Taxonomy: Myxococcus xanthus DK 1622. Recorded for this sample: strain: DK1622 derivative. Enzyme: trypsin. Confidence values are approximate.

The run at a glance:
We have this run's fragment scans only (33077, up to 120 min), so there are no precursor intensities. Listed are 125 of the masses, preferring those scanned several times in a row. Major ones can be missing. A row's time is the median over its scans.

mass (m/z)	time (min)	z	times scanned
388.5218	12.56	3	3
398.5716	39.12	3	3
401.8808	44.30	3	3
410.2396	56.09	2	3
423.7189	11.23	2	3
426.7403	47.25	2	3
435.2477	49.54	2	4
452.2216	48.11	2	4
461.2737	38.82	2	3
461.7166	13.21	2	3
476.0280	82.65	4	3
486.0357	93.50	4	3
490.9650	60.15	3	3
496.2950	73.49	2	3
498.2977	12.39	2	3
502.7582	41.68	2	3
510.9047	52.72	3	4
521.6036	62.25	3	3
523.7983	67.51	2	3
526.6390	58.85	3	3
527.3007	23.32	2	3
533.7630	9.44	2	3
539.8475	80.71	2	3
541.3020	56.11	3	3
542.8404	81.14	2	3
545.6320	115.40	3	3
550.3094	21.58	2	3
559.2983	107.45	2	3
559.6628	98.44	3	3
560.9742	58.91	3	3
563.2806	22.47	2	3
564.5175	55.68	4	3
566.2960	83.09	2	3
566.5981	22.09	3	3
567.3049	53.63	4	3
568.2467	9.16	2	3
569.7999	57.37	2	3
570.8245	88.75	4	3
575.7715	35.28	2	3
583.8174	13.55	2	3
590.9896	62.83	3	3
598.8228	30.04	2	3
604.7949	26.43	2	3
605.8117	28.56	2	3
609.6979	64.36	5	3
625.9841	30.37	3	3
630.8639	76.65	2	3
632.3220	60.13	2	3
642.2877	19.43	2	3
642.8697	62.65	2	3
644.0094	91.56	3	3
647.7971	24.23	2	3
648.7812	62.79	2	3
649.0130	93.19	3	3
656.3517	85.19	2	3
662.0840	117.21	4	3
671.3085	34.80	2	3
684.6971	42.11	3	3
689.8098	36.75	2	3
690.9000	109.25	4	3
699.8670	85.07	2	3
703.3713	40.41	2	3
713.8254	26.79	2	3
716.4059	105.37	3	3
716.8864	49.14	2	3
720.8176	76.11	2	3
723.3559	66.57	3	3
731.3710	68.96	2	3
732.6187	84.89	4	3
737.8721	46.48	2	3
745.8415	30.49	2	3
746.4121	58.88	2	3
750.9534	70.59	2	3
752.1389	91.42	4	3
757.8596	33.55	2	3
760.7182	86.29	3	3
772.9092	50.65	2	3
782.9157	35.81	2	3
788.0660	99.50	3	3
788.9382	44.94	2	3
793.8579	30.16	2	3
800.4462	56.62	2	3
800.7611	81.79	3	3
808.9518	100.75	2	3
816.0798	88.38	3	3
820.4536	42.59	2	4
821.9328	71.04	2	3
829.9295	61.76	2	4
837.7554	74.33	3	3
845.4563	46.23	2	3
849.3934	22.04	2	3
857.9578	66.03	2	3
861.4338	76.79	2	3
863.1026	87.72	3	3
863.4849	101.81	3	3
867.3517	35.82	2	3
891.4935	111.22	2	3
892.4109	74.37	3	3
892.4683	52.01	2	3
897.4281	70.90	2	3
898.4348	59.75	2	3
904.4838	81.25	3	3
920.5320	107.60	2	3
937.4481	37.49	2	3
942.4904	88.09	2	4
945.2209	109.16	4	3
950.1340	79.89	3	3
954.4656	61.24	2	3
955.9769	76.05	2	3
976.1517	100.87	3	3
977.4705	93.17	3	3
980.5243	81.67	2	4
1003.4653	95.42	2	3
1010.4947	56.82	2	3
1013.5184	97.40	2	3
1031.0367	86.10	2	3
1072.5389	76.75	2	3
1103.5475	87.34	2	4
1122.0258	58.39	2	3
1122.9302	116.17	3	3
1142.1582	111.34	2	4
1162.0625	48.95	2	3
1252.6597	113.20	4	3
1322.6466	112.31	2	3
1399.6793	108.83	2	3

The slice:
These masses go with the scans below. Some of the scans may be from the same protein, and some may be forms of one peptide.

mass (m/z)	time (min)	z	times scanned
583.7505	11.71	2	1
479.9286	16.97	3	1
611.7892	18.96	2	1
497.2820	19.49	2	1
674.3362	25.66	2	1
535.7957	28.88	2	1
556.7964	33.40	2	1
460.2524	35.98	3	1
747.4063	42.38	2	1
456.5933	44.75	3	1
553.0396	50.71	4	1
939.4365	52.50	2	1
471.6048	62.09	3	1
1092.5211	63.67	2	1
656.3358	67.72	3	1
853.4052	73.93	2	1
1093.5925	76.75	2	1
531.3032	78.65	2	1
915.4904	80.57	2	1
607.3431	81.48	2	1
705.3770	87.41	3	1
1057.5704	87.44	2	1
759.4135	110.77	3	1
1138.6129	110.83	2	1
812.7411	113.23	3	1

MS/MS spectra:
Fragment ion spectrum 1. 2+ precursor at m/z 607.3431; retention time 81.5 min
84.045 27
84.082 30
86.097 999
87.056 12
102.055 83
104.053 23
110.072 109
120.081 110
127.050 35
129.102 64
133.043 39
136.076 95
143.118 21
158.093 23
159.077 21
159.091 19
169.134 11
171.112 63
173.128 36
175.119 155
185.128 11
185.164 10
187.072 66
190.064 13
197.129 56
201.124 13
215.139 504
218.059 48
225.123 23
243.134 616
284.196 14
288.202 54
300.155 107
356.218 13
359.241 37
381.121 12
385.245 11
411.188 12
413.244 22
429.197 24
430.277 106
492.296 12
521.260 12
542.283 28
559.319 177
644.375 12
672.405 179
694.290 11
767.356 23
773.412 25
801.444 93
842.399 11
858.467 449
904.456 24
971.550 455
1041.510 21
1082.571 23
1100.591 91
Candidates:
1. IELGEIEAALR [99%]
From: Non-ribosomal peptide synthetase/polyketide synthase (MXAN_3779, Q1D5W2)
Marked peaks: 175.12 -> y1; 288.20 -> y2; 359.24 -> y3; 430.28 -> y4; 559.32 -> y5; 672.41 -> y6; 801.44 -> y7; 858.47 -> y8; 971.55 -> y9; 1100.59 -> y10; 243.13 -> b2; 356.22 -> b3; 542.28 -> b5; 158.09 -> y1-NH3; 225.12 -> b2-H2O; 215.14 -> a2; 143.12 -> LG-CO internal; 159.08 -> GE-CO internal; 171.11 -> LG internal; 185.13 -> AL internal; 187.07 -> GE internal; 300.16 -> ELG internal; 429.20 -> ELGE internal; 84.05 -> imm(E-H2O); 86.10 -> imm(L/I); 102.06 -> imm(E)
Probable co-eluting peptide: C(cam)GYLGLLHMEIVQER [z=3] - 218.06 -> b2; 381.12 -> b3; 644.38 -> y5; 773.41 -> y6; 904.46 -> y7; 1041.51 -> y8

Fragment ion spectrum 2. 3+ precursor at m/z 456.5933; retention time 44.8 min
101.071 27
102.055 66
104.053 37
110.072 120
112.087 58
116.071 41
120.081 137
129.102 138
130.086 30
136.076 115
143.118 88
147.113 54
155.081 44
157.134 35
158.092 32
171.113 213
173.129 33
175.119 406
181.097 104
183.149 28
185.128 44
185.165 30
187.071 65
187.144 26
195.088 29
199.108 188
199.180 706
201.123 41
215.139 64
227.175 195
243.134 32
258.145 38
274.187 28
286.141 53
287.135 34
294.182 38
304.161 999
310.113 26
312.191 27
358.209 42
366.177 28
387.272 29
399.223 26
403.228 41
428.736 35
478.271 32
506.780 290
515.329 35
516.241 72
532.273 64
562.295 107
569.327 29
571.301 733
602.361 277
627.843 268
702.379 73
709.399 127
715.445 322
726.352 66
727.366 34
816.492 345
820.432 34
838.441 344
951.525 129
Candidates:
1. LLEGVLARPDER [99%]
From: Non-ribosomal peptide synthetase/polyketide synthase (MXAN_3779, Q1D5W2)
Marked peaks: 175.12 -> y1; 304.16 -> y2; 516.24 -> y4; 428.74 -> y7++; 478.27 -> y8++; 506.78 -> y9++; 571.30 -> y10++; 627.84 -> y11++; 227.18 -> b2; 158.09 -> y1-NH3; 287.14 -> y2-NH3; 726.35 -> y6-NH3; 562.30 -> y10-H2O++; 199.18 -> a2; 157.13 -> LA-CO internal; 185.13 -> LA internal; 187.07 -> EG internal; 215.14 -> LE-CO internal; 243.13 -> LE internal; 286.14 -> EGV internal; 102.06 -> imm(E); 112.09 -> imm(R-NH3)
Probable co-eluting peptide: PTISQLVR [z=2] - 199.11 -> b2; 274.19 -> y2; 312.19 -> b3; 387.27 -> y3; 399.22 -> b4; 515.33 -> y4; 602.36 -> y5; 715.45 -> y6; 816.49 -> y7

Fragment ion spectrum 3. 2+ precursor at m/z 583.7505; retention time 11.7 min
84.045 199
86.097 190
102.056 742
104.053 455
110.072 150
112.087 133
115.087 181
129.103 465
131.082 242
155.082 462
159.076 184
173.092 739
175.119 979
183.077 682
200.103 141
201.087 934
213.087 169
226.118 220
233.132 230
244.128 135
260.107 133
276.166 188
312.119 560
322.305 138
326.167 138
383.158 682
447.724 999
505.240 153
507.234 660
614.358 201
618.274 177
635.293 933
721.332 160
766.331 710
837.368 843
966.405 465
Candidates:
1. EAEAMQC(cam)ATR [99%]
From: Non-ribosomal peptide synthetase/polyketide synthase (MXAN_3779, Q1D5W2)
Marked peaks: 175.12 -> y1; 276.17 -> y2; 507.23 -> y4; 635.29 -> y5; 766.33 -> y6; 837.37 -> y7; 966.41 -> y8; 201.09 -> b2; 183.08 -> b2-H2O; 312.12 -> b3-H2O; 383.16 -> b4-H2O; 102.06 -> a1; 173.09 -> a2; 260.11 -> MQ internal; 84.05 -> imm(E-H2O); 104.05 -> imm(M); 112.09 -> imm(R-NH3)

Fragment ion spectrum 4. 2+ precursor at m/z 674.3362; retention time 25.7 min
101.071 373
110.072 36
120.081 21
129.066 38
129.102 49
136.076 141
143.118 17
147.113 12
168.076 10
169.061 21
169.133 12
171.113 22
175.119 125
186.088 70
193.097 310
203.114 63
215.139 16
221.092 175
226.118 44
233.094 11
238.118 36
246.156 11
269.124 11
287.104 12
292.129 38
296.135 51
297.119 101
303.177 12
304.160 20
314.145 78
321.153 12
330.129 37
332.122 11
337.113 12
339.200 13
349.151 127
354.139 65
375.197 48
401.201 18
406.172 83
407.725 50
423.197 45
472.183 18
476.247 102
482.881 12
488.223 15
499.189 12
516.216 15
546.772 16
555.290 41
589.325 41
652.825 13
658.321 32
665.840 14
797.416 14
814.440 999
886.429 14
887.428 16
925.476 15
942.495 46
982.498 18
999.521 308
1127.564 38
Candidates:
1. GYQGQPQLTAER [99%]
From: Non-ribosomal peptide synthetase/polyketide synthase (MXAN_3779, Q1D5W2)
Marked peaks: 175.12 -> y1; 304.16 -> y2; 375.20 -> y3; 476.25 -> y4; 589.33 -> y5; 814.44 -> y7; 407.73 -> y7++; 942.50 -> y8; 999.52 -> y9; 1127.56 -> y10; 221.09 -> b2; 349.15 -> b3; 406.17 -> b4; 797.42 -> y7-NH3; 925.48 -> y8-NH3; 982.50 -> y9-NH3; 555.29 -> y10-H2O++; 332.12 -> b3-NH3; 516.22 -> b5-H2O; 193.10 -> a2; 321.15 -> a3; 186.09 -> QG internal; 215.14 -> LT internal; 226.12 -> QP internal; 292.13 -> YQ internal; 314.15 -> QGQ internal; 339.20 -> PQL internal; 101.07 -> imm(Q); 136.08 -> imm(Y)

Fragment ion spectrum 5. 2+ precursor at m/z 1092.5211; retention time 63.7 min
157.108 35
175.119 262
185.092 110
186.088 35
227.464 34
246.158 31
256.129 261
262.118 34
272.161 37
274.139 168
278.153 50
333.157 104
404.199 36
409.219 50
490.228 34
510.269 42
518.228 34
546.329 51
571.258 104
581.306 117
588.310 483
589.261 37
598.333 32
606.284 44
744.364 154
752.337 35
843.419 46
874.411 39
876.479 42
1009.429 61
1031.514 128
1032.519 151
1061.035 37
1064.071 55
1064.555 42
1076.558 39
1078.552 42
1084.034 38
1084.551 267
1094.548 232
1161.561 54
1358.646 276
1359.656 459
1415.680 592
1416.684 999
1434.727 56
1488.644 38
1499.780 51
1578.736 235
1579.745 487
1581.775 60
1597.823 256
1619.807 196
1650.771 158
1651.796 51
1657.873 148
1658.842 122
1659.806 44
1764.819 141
Candidates:
1. TTAFNAYGPTESTVYATYAR [99%]
From: Non-ribosomal peptide synthetase/polyketide synthase (MXAN_3779, Q1D5W2)
Marked peaks: 175.12 -> y1; 246.16 -> y2; 409.22 -> y3; 510.27 -> y4; 581.31 -> y5; 744.36 -> y6; 843.42 -> y7; 1031.51 -> y9; 1358.65 -> y12; 1415.68 -> y13; 1578.74 -> y14; 274.14 -> b3; 606.28 -> b6; 157.11 -> y1-H2O; 185.09 -> b2-H2O; 256.13 -> b3-H2O; 518.23 -> b5-NH3; 589.26 -> b6-NH3; 752.34 -> b7-NH3; 333.16 -> AFN internal; 1032.52 -> y9 isotope; 1359.66 -> y12 isotope; 1416.68 -> y13 isotope

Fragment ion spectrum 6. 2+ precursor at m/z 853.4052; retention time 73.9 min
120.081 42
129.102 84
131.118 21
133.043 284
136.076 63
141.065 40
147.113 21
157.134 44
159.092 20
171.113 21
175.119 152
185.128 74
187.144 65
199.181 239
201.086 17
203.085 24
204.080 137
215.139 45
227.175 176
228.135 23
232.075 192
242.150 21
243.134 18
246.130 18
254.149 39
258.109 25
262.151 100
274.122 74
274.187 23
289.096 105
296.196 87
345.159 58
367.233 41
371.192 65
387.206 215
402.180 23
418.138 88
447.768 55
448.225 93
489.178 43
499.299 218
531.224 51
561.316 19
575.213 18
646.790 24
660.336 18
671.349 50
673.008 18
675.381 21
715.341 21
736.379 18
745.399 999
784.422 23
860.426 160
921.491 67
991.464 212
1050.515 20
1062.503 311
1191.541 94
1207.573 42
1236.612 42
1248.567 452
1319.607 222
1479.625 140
Candidates:
1. ILC(cam)AGEAMDPSLWSR [99%]
From: Non-ribosomal peptide synthetase/polyketide synthase (MXAN_3779, Q1D5W2)
Marked peaks: 175.12 -> y1; 262.15 -> y2; 448.23 -> y3; 561.32 -> y4; 745.40 -> y6; 860.43 -> y7; 991.46 -> y8; 1062.50 -> y9; 1191.54 -> y10; 1248.57 -> y11; 1319.61 -> y12; 1479.63 -> y13; 227.18 -> b2; 387.21 -> b3; 715.34 -> b7; 199.18 -> a2; 201.09 -> EA internal; 203.09 -> AM internal; 204.08 -> C(cam)A-CO internal; 232.08 -> C(cam)A internal; 258.11 -> AGE internal; 274.12 -> LC(cam) internal; 289.10 -> C(cam)AG internal; 345.16 -> LC(cam)A internal; 402.18 -> LC(cam)AG internal; 418.14 -> C(cam)AGE internal; 133.04 -> imm(C(cam)); 159.09 -> imm(W)

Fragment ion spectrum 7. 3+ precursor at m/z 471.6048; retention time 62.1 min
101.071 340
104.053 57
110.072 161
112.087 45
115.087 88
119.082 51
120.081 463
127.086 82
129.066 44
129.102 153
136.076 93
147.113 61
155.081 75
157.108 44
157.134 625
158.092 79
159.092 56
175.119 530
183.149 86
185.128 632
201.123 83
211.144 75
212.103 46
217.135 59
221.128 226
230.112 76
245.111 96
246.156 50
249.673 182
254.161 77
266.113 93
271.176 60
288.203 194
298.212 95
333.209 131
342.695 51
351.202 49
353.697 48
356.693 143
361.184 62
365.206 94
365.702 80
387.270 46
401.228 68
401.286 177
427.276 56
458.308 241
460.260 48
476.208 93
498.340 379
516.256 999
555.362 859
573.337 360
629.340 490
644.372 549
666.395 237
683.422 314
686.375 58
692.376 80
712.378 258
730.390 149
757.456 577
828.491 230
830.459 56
Candidates:
1. RPFDLTQGPLLR [99%]
From: Non-ribosomal peptide synthetase/polyketide synthase (MXAN_3779, Q1D5W2)
Marked peaks: 175.12 -> y1; 288.20 -> y2; 401.29 -> y3; 498.34 -> y4; 249.67 -> y4++; 555.36 -> y5; 683.42 -> y6; 254.16 -> b2; 401.23 -> b3; 516.26 -> b4; 629.34 -> b5; 730.39 -> b6; 365.70 -> b6++; 157.11 -> y1-H2O; 158.09 -> y1-NH3; 271.18 -> y2-NH3; 666.40 -> y6-NH3; 712.38 -> b6-H2O; 356.69 -> b6-H2O++; 127.09 -> GP-CO internal; 155.08 -> GP internal; 183.15 -> PL-CO internal; 211.14 -> PL internal; 212.10 -> TQ-H2O internal; 230.11 -> TQ internal; 101.07 -> imm(Q); 112.09 -> imm(R-NH3); 120.08 -> imm(F)
Probable co-eluting peptide: LALADALVR [z=2] - 185.13 -> b2; 298.21 -> b3; 387.27 -> y3; 458.31 -> y4; 573.34 -> y5; 644.37 -> y6; 757.46 -> y7; 828.49 -> y8

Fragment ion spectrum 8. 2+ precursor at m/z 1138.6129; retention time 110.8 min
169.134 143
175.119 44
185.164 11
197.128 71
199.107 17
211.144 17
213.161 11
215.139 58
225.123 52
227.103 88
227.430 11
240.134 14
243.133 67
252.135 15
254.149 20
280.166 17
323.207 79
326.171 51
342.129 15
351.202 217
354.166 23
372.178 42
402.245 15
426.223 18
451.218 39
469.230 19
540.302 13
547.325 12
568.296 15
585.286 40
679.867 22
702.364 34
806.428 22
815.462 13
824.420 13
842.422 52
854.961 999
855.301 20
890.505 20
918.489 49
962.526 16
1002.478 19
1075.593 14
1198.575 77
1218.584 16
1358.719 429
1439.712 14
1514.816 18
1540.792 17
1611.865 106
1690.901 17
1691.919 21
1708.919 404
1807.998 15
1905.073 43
Candidates:
1. ELEPVPPGVPGELFIGGWGVAR [99%]
From: Non-ribosomal peptide synthetase/polyketide synthase (MXAN_3779, Q1D5W2)
Marked peaks: 175.12 -> y1; 402.25 -> y4; 702.36 -> y7; 815.46 -> y8; 962.53 -> y9; 1075.59 -> y10; 1358.72 -> y13; 679.87 -> y13++; 1514.82 -> y15; 1611.87 -> y16; 806.43 -> y16++; 1708.92 -> y17; 854.96 -> y17++; 1808.00 -> y18; 1905.07 -> y19; 243.13 -> b2; 372.18 -> b3; 469.23 -> b4; 568.30 -> b5; 918.49 -> b9; 1690.90 -> y17-H2O; 1691.92 -> y17-NH3; 225.12 -> b2-H2O; 354.17 -> b3-H2O; 451.22 -> b4-H2O; 215.14 -> a2; 540.30 -> a5; 169.13 -> PV-CO internal; 197.13 -> PV internal; 199.11 -> EP-CO internal; 227.10 -> EP internal; 252.14 -> PPG internal; 254.15 -> PGV internal; 326.17 -> EPV internal; 351.20 -> VPPG internal; 547.33 -> PVPPGV internal

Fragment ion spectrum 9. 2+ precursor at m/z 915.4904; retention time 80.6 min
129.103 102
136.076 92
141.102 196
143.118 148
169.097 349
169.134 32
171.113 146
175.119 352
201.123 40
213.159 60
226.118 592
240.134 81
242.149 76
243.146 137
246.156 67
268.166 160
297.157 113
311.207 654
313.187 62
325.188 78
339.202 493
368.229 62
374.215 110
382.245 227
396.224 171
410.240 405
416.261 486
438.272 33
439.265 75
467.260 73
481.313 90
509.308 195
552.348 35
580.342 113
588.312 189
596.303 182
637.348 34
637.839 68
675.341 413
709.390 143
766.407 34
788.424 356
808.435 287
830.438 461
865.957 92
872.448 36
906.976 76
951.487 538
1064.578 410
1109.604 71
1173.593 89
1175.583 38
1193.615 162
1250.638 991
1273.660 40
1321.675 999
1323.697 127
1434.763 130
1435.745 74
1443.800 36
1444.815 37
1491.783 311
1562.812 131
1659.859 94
Candidates:
1. VAPAGIAGELYLSGDGLAR [99%]
From: Non-ribosomal peptide synthetase/polyketide synthase (MXAN_3779, Q1D5W2)
Marked peaks: 175.12 -> y1; 246.16 -> y2; 416.26 -> y4; 588.31 -> y6; 675.34 -> y7; 788.42 -> y8; 951.49 -> y9; 1064.58 -> y10; 1193.62 -> y11; 1250.64 -> y12; 1321.68 -> y13; 1434.76 -> y14; 1491.78 -> y15; 1562.81 -> y16; 1659.86 -> y17; 830.44 -> y17++; 865.96 -> y18++; 171.11 -> b2; 268.17 -> b3; 339.20 -> b4; 396.22 -> b5; 509.31 -> b6; 580.34 -> b7; 766.41 -> b9; 143.12 -> a2; 311.21 -> a4; 368.23 -> a5; 481.31 -> a6; 552.35 -> a7; 906.98 -> parent-NH3++; 141.10 -> AP-CO internal; 169.10 -> AP internal; 201.12 -> LS internal; 226.12 -> PAG internal; 240.13 -> APA internal; 242.15 -> AGI internal; 297.16 -> APAG internal; 313.19 -> AGIA internal; 410.24 -> PAGIA internal; 467.26 -> PAGIAG internal; 136.08 -> imm(Y)

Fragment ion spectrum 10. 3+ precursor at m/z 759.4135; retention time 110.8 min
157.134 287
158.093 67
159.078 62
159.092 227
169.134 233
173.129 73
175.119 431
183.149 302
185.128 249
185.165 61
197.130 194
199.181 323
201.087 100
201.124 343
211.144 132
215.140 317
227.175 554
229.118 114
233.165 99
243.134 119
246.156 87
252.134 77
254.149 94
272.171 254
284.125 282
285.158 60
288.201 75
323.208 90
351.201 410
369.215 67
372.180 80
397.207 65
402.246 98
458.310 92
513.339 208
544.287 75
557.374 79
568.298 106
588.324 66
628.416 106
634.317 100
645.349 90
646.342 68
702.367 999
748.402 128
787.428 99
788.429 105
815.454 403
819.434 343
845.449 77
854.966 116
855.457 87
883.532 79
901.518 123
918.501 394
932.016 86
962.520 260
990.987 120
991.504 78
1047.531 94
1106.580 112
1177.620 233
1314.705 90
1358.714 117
The same neutral mass as scan 8, in a different charge state and at about the same time. Recurring here: scan 8's b9, y1, y4, y7, y8, y9, y13 and y17++.
Candidates:
1. ELEPVPPGVPGELFIGGWGVAR [90%]
From: Non-ribosomal peptide synthetase/polyketide synthase (MXAN_3779, Q1D5W2)
Marked peaks: 175.12 -> y1; 246.16 -> y2; 402.25 -> y4; 588.32 -> y5; 645.35 -> y6; 702.37 -> y7; 815.45 -> y8; 962.52 -> y9; 1358.71 -> y13; 854.97 -> y17++; 243.13 -> b2; 372.18 -> b3; 568.30 -> b5; 819.43 -> b8; 918.50 -> b9; 1314.71 -> b13; 158.09 -> y1-NH3; 215.14 -> a2; 252.13 -> PPG internal; 254.15 -> PGV internal; 284.13 -> PGE internal; 351.20 -> VPPG internal; 397.21 -> PGEL internal; 159.09 -> imm(W)

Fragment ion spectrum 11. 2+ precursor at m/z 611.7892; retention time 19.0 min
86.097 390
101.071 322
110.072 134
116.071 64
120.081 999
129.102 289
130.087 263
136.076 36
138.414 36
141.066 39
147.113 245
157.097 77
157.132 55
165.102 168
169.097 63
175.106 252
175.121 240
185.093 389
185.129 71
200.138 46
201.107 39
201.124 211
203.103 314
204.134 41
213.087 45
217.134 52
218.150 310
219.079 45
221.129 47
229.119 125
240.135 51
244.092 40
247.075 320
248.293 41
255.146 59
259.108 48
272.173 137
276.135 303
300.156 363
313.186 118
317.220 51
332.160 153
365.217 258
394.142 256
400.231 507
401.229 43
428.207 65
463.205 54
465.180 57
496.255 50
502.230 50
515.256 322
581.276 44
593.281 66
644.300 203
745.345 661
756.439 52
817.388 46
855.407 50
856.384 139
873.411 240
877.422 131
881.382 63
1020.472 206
Candidates:
1. TTFQTEDGAPR [99%]
From: Non-ribosomal peptide synthetase/polyketide synthase (MXAN_3779, Q1D5W2)
Marked peaks: 175.12 -> y1; 272.17 -> y2; 400.23 -> y4; 515.26 -> y5; 644.30 -> y6; 745.35 -> y7; 873.41 -> y8; 1020.47 -> y9; 203.10 -> b2; 255.15 -> y2-NH3; 855.41 -> y8-H2O; 856.38 -> y8-NH3; 428.21 -> y8-H2O++; 502.23 -> y9-NH3++; 185.09 -> b2-H2O; 332.16 -> b3-H2O; 175.11 -> a2; 169.10 -> AP internal; 244.09 -> DGA internal; 276.14 -> FQ internal; 101.07 -> imm(Q); 120.08 -> imm(F)

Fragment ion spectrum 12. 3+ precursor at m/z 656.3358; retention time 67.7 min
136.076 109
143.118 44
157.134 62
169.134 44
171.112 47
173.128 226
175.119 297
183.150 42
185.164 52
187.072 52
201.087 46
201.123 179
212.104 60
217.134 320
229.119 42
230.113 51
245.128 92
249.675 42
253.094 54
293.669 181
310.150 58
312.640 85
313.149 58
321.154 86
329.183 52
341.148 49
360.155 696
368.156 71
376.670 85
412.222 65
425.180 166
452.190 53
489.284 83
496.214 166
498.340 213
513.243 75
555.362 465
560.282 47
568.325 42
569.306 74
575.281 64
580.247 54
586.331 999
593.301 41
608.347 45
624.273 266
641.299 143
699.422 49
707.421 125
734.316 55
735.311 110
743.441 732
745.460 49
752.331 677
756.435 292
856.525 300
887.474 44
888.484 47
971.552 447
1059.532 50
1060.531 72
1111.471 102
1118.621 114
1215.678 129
Candidates:
1. ATHDAQQPFDLSTGPLLR [99%]
From: Non-ribosomal peptide synthetase/polyketide synthase (MXAN_3779, Q1D5W2)
Marked peaks: 175.12 -> y1; 498.34 -> y4; 249.68 -> y4++; 555.36 -> y5; 743.44 -> y7; 856.53 -> y8; 971.55 -> y9; 1118.62 -> y10; 1215.68 -> y11; 310.15 -> b3; 425.18 -> b4; 496.21 -> b5; 624.27 -> b6; 312.64 -> b6++; 752.33 -> b7; 376.67 -> b7++; 1111.47 -> b10; 734.32 -> b7-H2O; 735.31 -> b7-NH3; 368.16 -> b7-NH3++; 187.07 -> DA internal; 217.13 -> PF-CO internal; 229.12 -> DL internal; 245.13 -> PF internal; 253.09 -> HD internal; 360.16 -> PFD internal; 452.19 -> HDAQ internal
Probable co-eluting peptide: TVQTYLAEDGMGLPTNVR [z=3] - 201.12 -> b2; 329.18 -> b3; 586.33 -> y5; 756.44 -> y7; 887.47 -> y8; 1059.53 -> y10

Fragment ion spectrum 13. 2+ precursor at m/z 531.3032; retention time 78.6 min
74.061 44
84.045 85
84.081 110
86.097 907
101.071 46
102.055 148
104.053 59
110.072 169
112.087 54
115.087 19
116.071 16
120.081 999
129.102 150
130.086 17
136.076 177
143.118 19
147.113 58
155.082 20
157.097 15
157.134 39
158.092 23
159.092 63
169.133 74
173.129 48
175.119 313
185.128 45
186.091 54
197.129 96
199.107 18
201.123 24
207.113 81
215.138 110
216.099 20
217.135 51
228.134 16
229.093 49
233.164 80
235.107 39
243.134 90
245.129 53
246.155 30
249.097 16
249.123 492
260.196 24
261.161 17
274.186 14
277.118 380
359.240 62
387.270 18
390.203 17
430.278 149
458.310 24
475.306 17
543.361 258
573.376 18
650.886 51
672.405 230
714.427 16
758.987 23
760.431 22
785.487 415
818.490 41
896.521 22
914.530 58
Candidates:
1. FELELALAR [99%]
From: Non-ribosomal peptide synthetase/polyketide synthase (MXAN_3779, Q1D5W2)
Marked peaks: 175.12 -> y1; 246.16 -> y2; 359.24 -> y3; 430.28 -> y4; 543.36 -> y5; 672.41 -> y6; 785.49 -> y7; 914.53 -> y8; 277.12 -> b2; 390.20 -> b3; 158.09 -> y1-NH3; 896.52 -> y8-H2O; 249.12 -> a2; 157.13 -> LA-CO internal; 185.13 -> LA internal; 215.14 -> EL-CO internal; 243.13 -> EL internal; 84.05 -> imm(E-H2O); 86.10 -> imm(L/I); 102.06 -> imm(E); 112.09 -> imm(R-NH3); 120.08 -> imm(F)

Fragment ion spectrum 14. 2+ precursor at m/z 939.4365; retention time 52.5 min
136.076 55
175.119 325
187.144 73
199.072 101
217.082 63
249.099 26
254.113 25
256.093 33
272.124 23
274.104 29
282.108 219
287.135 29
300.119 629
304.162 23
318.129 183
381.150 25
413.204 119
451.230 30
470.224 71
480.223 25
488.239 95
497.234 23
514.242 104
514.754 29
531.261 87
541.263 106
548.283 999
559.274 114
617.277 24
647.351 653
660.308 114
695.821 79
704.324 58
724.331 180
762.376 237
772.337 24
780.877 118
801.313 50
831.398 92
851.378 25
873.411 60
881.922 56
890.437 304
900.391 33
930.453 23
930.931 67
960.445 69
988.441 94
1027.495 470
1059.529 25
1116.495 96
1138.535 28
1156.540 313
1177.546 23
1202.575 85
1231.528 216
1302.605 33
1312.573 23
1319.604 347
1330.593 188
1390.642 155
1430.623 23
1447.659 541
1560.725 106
Candidates:
1. DTTLGAYEHQDVPFER [99%]
From: Non-ribosomal peptide synthetase/polyketide synthase (MXAN_3779, Q1D5W2)
Marked peaks: 175.12 -> y1; 304.16 -> y2; 451.23 -> y3; 548.28 -> y4; 647.35 -> y5; 762.38 -> y6; 890.44 -> y7; 1027.50 -> y8; 1156.54 -> y9; 1319.60 -> y10; 660.31 -> y10++; 1390.64 -> y11; 695.82 -> y11++; 1447.66 -> y12; 724.33 -> y12++; 780.88 -> y13++; 831.40 -> y14++; 881.92 -> y15++; 217.08 -> b2; 318.13 -> b3; 488.24 -> b5; 559.27 -> b6; 851.38 -> b8; 988.44 -> b9; 1116.50 -> b10; 1231.53 -> b11; 1330.59 -> b12; 287.14 -> y2-NH3; 531.26 -> y4-NH3; 873.41 -> y7-NH3; 1138.54 -> y9-H2O; 1430.62 -> y12-NH3; 199.07 -> b2-H2O; 300.12 -> b3-H2O; 413.20 -> b4-H2O; 470.22 -> b5-H2O; 541.26 -> b6-H2O; 704.32 -> b7-H2O; 1312.57 -> b12-H2O; 960.45 -> a9; 1302.61 -> a12; 930.93 -> parent-NH3++; 381.15 -> HQD internal; 480.22 -> HQDV internal; 136.08 -> imm(Y)

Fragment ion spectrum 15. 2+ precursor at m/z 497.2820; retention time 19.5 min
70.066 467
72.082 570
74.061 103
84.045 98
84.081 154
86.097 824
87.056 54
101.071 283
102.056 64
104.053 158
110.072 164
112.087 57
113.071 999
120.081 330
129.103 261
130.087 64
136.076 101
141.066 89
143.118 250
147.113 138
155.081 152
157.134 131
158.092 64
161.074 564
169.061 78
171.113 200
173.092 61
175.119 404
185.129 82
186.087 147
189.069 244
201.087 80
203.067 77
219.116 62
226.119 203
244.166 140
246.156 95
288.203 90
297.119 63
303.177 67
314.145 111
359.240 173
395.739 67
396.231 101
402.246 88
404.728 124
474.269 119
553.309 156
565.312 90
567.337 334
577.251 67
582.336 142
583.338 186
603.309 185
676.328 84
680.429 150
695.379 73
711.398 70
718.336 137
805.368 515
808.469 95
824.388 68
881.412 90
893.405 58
Candidates:
1. ANQLAAHLR [98%]
From: Non-ribosomal peptide synthetase/polyketide synthase (MXAN_3779, Q1D5W2)
Marked peaks: 175.12 -> y1; 288.20 -> y2; 567.34 -> y5; 186.09 -> b2; 314.15 -> b3; 396.23 -> y7-NH3++; 169.06 -> b2-NH3; 297.12 -> b3-NH3; 158.09 -> a2; 84.05 -> imm(Q-NH3); 86.10 -> imm(L/I); 87.06 -> imm(N); 101.07 -> imm(Q); 110.07 -> imm(H); 112.09 -> imm(R-NH3)
Probable co-eluting peptide: GMSDEDLAR [z=2] - 189.07 -> b2; 246.16 -> y2; 359.24 -> y3; 474.27 -> y4; 603.31 -> y5; 718.34 -> y6; 805.37 -> y7

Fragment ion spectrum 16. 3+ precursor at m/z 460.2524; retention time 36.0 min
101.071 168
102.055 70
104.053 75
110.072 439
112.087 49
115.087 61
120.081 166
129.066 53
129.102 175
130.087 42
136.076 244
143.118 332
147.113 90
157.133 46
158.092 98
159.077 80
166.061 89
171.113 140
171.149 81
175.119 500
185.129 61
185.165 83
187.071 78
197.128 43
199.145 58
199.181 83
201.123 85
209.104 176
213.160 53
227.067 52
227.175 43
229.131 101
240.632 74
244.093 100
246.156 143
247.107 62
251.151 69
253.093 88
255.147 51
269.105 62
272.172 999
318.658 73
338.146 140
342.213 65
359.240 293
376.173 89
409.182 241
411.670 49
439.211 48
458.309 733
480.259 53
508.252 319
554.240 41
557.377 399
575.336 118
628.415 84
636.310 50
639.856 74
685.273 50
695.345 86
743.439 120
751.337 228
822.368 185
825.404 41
Candidates:
1. AHEAVQDAVVLAR [99%]
From: Non-ribosomal peptide synthetase/polyketide synthase (MXAN_3779, Q1D5W2)
Marked peaks: 175.12 -> y1; 246.16 -> y2; 359.24 -> y3; 458.31 -> y4; 557.38 -> y5; 628.42 -> y6; 743.44 -> y7; 209.10 -> b2; 338.15 -> b3; 409.18 -> b4; 508.25 -> b5; 636.31 -> b6; 318.66 -> b6++; 751.34 -> b7; 376.17 -> b7++; 822.37 -> b8; 158.09 -> y1-NH3; 229.13 -> y2-NH3; 342.21 -> y3-NH3; 480.26 -> a5; 143.12 -> AV-CO internal; 157.13 -> LA-CO internal; 159.08 -> DA-CO internal; 171.11 -> AV internal; 171.15 -> VV-CO internal; 185.13 -> LA internal; 185.17 -> VL-CO internal; 187.07 -> DA internal; 199.15 -> VV internal; 213.16 -> VL internal; 244.09 -> QD internal; 101.07 -> imm(Q); 102.06 -> imm(E); 110.07 -> imm(H); 112.09 -> imm(R-NH3)

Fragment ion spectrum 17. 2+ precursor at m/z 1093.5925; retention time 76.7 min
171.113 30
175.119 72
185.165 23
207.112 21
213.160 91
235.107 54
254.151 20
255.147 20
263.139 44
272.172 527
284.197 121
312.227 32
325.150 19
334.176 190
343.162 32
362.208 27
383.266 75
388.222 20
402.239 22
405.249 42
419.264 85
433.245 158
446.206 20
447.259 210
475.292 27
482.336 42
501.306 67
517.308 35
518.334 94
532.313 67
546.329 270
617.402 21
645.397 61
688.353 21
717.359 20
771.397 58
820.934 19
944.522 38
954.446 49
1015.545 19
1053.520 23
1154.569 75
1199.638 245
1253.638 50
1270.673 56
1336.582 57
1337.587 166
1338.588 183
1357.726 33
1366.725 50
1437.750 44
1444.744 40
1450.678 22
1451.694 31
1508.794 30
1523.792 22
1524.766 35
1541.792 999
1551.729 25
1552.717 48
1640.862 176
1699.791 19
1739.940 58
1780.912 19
Candidates:
1. LVAYVVPSSAPSAGQLEASALR [99%]
From: Non-ribosomal peptide synthetase/polyketide synthase (MXAN_3779, Q1D5W2)
Marked peaks: 175.12 -> y1; 517.31 -> y5; 944.52 -> y9; 1015.55 -> y10; 1199.64 -> y12; 1270.67 -> y13; 1444.74 -> y15; 1541.79 -> y16; 771.40 -> y16++; 1640.86 -> y17; 820.93 -> y17++; 1739.94 -> y18; 213.16 -> b2; 284.20 -> b3; 447.26 -> b4; 546.33 -> b5; 645.40 -> b6; 1253.64 -> y13-NH3; 1524.77 -> y16-NH3; 185.17 -> a2; 419.26 -> a4; 518.33 -> a5; 617.40 -> a6; 171.11 -> VA internal; 207.11 -> AY-CO internal; 235.11 -> AY internal; 263.14 -> YV internal; 334.18 -> VAY internal; 343.16 -> PSSA internal; 362.21 -> YVV internal; 433.25 -> VAYV internal

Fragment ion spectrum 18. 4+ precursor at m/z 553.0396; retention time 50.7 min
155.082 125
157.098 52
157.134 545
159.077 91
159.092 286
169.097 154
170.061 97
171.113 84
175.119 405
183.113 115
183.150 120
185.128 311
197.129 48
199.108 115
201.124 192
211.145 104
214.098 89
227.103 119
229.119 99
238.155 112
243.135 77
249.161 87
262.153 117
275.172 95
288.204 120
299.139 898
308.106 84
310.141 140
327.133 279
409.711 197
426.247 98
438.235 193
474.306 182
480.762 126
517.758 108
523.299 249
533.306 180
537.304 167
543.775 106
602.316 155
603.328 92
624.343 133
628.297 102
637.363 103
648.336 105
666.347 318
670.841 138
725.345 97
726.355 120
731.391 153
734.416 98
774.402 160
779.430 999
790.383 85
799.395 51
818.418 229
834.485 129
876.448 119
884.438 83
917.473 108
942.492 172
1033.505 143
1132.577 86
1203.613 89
Candidates:
1. ALVGTGLEQHAVSGDHYSVLR [99%]
From: Non-ribosomal peptide synthetase/polyketide synthase (MXAN_3779, Q1D5W2)
Marked peaks: 175.12 -> y1; 288.20 -> y2; 474.31 -> y4; 637.36 -> y5; 1033.51 -> y9; 1132.58 -> y10; 1203.61 -> y11; 602.32 -> y11++; 670.84 -> y12++; 799.40 -> y14++; 884.44 -> y16++; 185.13 -> b2; 726.36 -> y13-NH3++; 790.38 -> y14-H2O++; 157.13 -> a2

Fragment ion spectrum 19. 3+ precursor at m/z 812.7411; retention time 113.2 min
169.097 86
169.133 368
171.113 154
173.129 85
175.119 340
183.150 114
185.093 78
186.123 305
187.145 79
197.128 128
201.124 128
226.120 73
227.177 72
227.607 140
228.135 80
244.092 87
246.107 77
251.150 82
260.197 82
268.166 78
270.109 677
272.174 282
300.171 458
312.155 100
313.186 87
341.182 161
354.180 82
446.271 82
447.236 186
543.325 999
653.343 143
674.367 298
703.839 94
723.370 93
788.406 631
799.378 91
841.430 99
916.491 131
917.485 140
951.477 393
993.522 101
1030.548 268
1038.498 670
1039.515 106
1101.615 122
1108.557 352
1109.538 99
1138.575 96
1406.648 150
Candidates:
1. LWFLDQLNPGDVSYNMPSALR [99%]
From: Non-ribosomal peptide synthetase/polyketide synthase (MXAN_3779, Q1D5W2)
Marked peaks: 175.12 -> y1; 446.27 -> y4; 543.33 -> y5; 674.37 -> y6; 788.41 -> y7; 951.48 -> y8; 1038.50 -> y9; 1406.65 -> y13; 703.84 -> y13++; 300.17 -> b2; 447.24 -> b3; 916.49 -> b7; 1030.55 -> b8; 272.17 -> a2; 185.09 -> PS internal; 228.14 -> LN internal; 244.09 -> DQ internal; 270.11 -> PGD internal

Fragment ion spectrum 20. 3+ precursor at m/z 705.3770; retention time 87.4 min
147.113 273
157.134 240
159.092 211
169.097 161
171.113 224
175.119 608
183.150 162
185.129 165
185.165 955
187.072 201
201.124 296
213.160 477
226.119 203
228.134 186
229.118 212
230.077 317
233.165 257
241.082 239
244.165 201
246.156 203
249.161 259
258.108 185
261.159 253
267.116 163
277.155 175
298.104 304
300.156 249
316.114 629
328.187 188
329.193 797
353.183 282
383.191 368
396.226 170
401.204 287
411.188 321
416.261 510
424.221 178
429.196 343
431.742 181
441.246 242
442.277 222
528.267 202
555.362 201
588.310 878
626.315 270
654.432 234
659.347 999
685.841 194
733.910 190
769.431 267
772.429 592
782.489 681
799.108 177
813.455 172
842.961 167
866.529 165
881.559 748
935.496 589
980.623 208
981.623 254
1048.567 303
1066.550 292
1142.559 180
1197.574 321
Candidates:
1. QQLAPLGTAGELYLAGDGLAR [90%]
From: Non-ribosomal peptide synthetase/polyketide synthase (MXAN_3779, Q1D5W2)
Marked peaks: 175.12 -> y1; 246.16 -> y2; 416.26 -> y4; 588.31 -> y6; 659.35 -> y7; 772.43 -> y8; 935.50 -> y9; 441.25 -> b4; 1066.55 -> b11; 353.18 -> b3-NH3; 424.22 -> b4-NH3; 230.08 -> GDG internal; 258.11 -> AGE internal; 300.16 -> GEL internal

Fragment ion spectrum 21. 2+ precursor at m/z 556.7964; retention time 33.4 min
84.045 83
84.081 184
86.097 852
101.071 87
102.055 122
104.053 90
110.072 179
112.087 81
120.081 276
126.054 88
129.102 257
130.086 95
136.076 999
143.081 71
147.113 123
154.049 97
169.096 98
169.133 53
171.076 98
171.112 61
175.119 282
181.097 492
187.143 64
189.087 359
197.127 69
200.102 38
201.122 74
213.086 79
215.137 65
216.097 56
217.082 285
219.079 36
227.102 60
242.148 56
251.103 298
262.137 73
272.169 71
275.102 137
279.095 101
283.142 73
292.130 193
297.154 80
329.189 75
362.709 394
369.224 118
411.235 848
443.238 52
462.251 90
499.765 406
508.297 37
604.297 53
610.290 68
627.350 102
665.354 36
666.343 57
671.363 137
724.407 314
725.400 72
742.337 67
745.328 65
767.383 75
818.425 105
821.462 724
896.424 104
Candidates:
1. YQPPALNPGR [99%]
From: Non-ribosomal peptide synthetase/polyketide synthase (MXAN_3779, Q1D5W2)
Marked peaks: 175.12 -> y1; 329.19 -> y3; 443.24 -> y4; 627.35 -> y6; 724.41 -> y7; 362.71 -> y7++; 821.46 -> y8; 411.24 -> y8++; 292.13 -> b2; 275.10 -> b2-NH3; 767.38 -> b7-NH3; 169.10 -> PA internal; 84.05 -> imm(Q-NH3); 86.10 -> imm(L/I); 101.07 -> imm(Q); 112.09 -> imm(R-NH3); 136.08 -> imm(Y)

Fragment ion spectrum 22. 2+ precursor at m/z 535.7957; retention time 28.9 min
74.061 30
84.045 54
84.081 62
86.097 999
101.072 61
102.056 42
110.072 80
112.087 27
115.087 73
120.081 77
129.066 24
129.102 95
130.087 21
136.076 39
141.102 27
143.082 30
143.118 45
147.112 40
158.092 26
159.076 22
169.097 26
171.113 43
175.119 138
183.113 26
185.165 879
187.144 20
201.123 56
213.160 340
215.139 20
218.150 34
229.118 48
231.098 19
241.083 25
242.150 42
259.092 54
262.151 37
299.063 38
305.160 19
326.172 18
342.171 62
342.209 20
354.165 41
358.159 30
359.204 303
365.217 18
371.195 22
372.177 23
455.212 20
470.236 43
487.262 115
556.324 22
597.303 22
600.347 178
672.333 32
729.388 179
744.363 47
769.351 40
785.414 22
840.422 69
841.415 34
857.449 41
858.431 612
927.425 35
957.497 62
Candidates:
1. LVEELQPSR [99%]
From: Non-ribosomal peptide synthetase/polyketide synthase (MXAN_3779, Q1D5W2)
Marked peaks: 175.12 -> y1; 262.15 -> y2; 359.20 -> y3; 487.26 -> y4; 600.35 -> y5; 729.39 -> y6; 858.43 -> y7; 957.50 -> y8; 213.16 -> b2; 158.09 -> y1-NH3; 470.24 -> y4-NH3; 840.42 -> y7-H2O; 185.17 -> a2; 201.12 -> VE-CO internal; 229.12 -> VE internal; 231.10 -> EE-CO internal; 241.08 -> EE-H2O internal; 242.15 -> LQ internal; 259.09 -> EE internal; 354.17 -> EEL-H2O internal; 358.16 -> VEE internal; 371.20 -> ELQ internal; 372.18 -> EEL internal; 84.05 -> imm(E-H2O); 86.10 -> imm(L/I); 101.07 -> imm(Q); 102.06 -> imm(E); 112.09 -> imm(R-NH3)

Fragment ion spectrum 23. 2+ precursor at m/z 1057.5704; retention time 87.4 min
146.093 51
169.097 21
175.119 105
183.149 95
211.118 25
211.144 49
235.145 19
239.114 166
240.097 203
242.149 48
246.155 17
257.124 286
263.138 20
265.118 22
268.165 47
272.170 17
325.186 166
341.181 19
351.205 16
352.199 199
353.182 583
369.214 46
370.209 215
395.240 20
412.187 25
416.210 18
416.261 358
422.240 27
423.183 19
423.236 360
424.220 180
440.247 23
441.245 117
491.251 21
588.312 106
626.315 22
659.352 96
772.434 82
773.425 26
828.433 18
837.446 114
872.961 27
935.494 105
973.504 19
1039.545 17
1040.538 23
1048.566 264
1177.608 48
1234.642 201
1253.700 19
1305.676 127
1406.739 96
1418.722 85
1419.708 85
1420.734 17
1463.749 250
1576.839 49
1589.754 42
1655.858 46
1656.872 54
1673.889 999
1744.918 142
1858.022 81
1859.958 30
The same neutral mass as scan 20, in a different charge state and at about the same time. Shared peaks include that scan's b4, y1, y2, y4, y6, y7, y8 and y9.
Candidates:
1. QQLAPLGTAGELYLAGDGLAR [99%]
From: Non-ribosomal peptide synthetase/polyketide synthase (MXAN_3779, Q1D5W2)
Marked peaks: 175.12 -> y1; 246.16 -> y2; 416.26 -> y4; 588.31 -> y6; 659.35 -> y7; 772.43 -> y8; 935.49 -> y9; 1048.57 -> y10; 1177.61 -> y11; 1234.64 -> y12; 1305.68 -> y13; 1406.74 -> y14; 1463.75 -> y15; 1576.84 -> y16; 1673.89 -> y17; 837.45 -> y17++; 1744.92 -> y18; 872.96 -> y18++; 1858.02 -> y19; 257.12 -> b2; 370.21 -> b3; 441.25 -> b4; 1655.86 -> y17-H2O; 1656.87 -> y17-NH3; 828.43 -> y17-H2O++; 239.11 -> b2-H2O; 240.10 -> b2-NH3; 352.20 -> b3-H2O; 353.18 -> b3-NH3; 423.24 -> b4-H2O; 424.22 -> b4-NH3; 169.10 -> AP internal; 183.15 -> PL-CO internal; 211.14 -> PL internal; 242.15 -> QL internal; 268.17 -> PLG internal; 369.21 -> PLGT internal; 440.25 -> PLGTA internal

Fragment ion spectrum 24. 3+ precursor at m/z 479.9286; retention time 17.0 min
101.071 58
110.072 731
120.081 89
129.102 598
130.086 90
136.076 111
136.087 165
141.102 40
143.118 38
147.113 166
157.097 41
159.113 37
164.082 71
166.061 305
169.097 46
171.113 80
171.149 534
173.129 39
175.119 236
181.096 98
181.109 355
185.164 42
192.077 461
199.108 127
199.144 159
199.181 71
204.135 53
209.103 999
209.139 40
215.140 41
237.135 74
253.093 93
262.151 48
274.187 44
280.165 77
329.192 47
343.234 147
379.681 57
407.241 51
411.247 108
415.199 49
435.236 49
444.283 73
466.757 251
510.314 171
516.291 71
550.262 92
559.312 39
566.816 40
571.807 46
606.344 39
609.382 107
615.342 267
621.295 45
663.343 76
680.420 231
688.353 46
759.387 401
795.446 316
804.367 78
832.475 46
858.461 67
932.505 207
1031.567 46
Candidates:
1. AHPTVHDAVVHVR [99%]
From: Non-ribosomal peptide synthetase/polyketide synthase (MXAN_3779, Q1D5W2)
Marked peaks: 175.12 -> y1; 274.19 -> y2; 411.25 -> y3; 510.31 -> y4; 609.38 -> y5; 680.42 -> y6; 795.45 -> y7; 932.51 -> y8; 466.76 -> y8++; 1031.57 -> y9; 516.29 -> y9++; 566.82 -> y10++; 615.34 -> y11++; 209.10 -> b2; 379.68 -> b7++; 415.20 -> b8++; 181.11 -> a2; 143.12 -> AV-CO internal; 171.11 -> AV internal; 181.10 -> PT-H2O internal; 199.11 -> PT internal; 209.14 -> VH-CO internal; 237.14 -> VH internal; 253.09 -> HD internal; 407.24 -> AVVH internal; 435.24 -> HPTV internal; 550.26 -> PTVHD internal; 621.30 -> PTVHDA internal; 110.07 -> imm(H)
Probable co-eluting peptide: VVAEDTPVK [z=2] - 147.11 -> y1; 199.14 -> b2; 343.23 -> y3; 444.28 -> y4; 559.31 -> y5; 688.35 -> y6; 759.39 -> y7; 858.46 -> y8

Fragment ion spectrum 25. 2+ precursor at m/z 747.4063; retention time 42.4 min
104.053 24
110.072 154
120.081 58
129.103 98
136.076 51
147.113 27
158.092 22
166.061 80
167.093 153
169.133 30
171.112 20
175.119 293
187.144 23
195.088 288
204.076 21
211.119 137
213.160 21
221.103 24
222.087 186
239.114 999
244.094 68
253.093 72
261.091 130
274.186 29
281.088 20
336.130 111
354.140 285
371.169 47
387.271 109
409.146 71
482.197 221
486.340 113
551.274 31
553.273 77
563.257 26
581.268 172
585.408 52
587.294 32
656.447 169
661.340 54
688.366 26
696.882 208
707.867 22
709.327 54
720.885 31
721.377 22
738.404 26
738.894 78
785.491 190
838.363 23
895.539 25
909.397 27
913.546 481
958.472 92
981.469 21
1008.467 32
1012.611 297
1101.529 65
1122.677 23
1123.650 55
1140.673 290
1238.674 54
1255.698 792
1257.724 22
Candidates:
1. THDQVQEAVVLVR [99%]
From: Non-ribosomal peptide synthetase/polyketide synthase (MXAN_3779, Q1D5W2)
Marked peaks: 175.12 -> y1; 274.19 -> y2; 387.27 -> y3; 486.34 -> y4; 585.41 -> y5; 656.45 -> y6; 785.49 -> y7; 913.55 -> y8; 1012.61 -> y9; 1140.67 -> y10; 1255.70 -> y11; 696.88 -> y12++; 239.11 -> b2; 354.14 -> b3; 482.20 -> b4; 581.27 -> b5; 709.33 -> b6; 838.36 -> b7; 909.40 -> b8; 1008.47 -> b9; 158.09 -> y1-NH3; 895.54 -> y8-H2O; 1123.65 -> y10-NH3; 1238.67 -> y11-NH3; 688.37 -> y12-NH3++; 221.10 -> b2-H2O; 336.13 -> b3-H2O; 563.26 -> b5-H2O; 211.12 -> a2; 553.27 -> a5; 738.40 -> parent-H2O++; 738.89 -> parent-NH3++; 171.11 -> AV internal; 213.16 -> VL internal; 244.09 -> DQ internal; 253.09 -> HD internal; 110.07 -> imm(H)

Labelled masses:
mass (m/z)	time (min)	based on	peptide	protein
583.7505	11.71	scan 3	EAEAMQC(cam)ATR	Non-ribosomal peptide synthetase/polyketide synthase (Q1D5W2)
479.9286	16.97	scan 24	AHPTVHDAVVHVR	Non-ribosomal peptide synthetase/polyketide synthase (Q1D5W2)
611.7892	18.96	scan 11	TTFQTEDGAPR	Non-ribosomal peptide synthetase/polyketide synthase (Q1D5W2)
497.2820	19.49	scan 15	ANQLAAHLR	Non-ribosomal peptide synthetase/polyketide synthase (Q1D5W2)
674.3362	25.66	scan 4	GYQGQPQLTAER	Non-ribosomal peptide synthetase/polyketide synthase (Q1D5W2)
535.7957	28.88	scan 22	LVEELQPSR	Non-ribosomal peptide synthetase/polyketide synthase (Q1D5W2)
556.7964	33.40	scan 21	YQPPALNPGR	Non-ribosomal peptide synthetase/polyketide synthase (Q1D5W2)
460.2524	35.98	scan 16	AHEAVQDAVVLAR	Non-ribosomal peptide synthetase/polyketide synthase (Q1D5W2)
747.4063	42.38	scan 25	THDQVQEAVVLVR	Non-ribosomal peptide synthetase/polyketide synthase (Q1D5W2)
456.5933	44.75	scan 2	LLEGVLARPDER	Non-ribosomal peptide synthetase/polyketide synthase (Q1D5W2)
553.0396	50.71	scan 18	ALVGTGLEQHAVSGDHYSVLR	Non-ribosomal peptide synthetase/polyketide synthase (Q1D5W2)
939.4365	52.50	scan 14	DTTLGAYEHQDVPFER	Non-ribosomal peptide synthetase/polyketide synthase (Q1D5W2)
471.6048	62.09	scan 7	RPFDLTQGPLLR	Non-ribosomal peptide synthetase/polyketide synthase (Q1D5W2)
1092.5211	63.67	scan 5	TTAFNAYGPTESTVYATYAR	Non-ribosomal peptide synthetase/polyketide synthase (Q1D5W2)
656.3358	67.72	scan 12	ATHDAQQPFDLSTGPLLR	Non-ribosomal peptide synthetase/polyketide synthase (Q1D5W2)
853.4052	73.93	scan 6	ILC(cam)AGEAMDPSLWSR	Non-ribosomal peptide synthetase/polyketide synthase (Q1D5W2)
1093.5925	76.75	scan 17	LVAYVVPSSAPSAGQLEASALR	Non-ribosomal peptide synthetase/polyketide synthase (Q1D5W2)
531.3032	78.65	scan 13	FELELALAR	Non-ribosomal peptide synthetase/polyketide synthase (Q1D5W2)
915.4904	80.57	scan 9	VAPAGIAGELYLSGDGLAR	Non-ribosomal peptide synthetase/polyketide synthase (Q1D5W2)
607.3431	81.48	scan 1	IELGEIEAALR	Non-ribosomal peptide synthetase/polyketide synthase (Q1D5W2)
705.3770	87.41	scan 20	QQLAPLGTAGELYLAGDGLAR	Non-ribosomal peptide synthetase/polyketide synthase (Q1D5W2)
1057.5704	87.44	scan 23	QQLAPLGTAGELYLAGDGLAR	Non-ribosomal peptide synthetase/polyketide synthase (Q1D5W2)
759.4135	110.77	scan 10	ELEPVPPGVPGELFIGGWGVAR	Non-ribosomal peptide synthetase/polyketide synthase (Q1D5W2)
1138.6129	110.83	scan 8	ELEPVPPGVPGELFIGGWGVAR	Non-ribosomal peptide synthetase/polyketide synthase (Q1D5W2)
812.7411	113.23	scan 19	LWFLDQLNPGDVSYNMPSALR	Non-ribosomal peptide synthetase/polyketide synthase (Q1D5W2)

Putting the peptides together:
- Scans 1, 2, 3, 4, 5, 6, 7, 8, 9, 10, 11, 12, 13, 14, 15, 16, 17, 18, 19, 20, 21, 22, 23, 24 and 25: 23 peptides of Non-ribosomal peptide synthetase/polyketide synthase (MXAN_3779, Q1D5W2). These scans cover residues 10556-10586, 10643-10655, 10882-10892, 10931-10942, 11246-11257, 11626-11647, 11714-11726, 11735-11756, 11997-12014, 12213-12237, 12278-12286, 12393-12401, 12767-12777, 12966-12986, 13048-13057, 13681-13695, 13702-13721, 13748-13768, 13837-13849, 14204-14213 and 14234-14254 of its 14274 residues.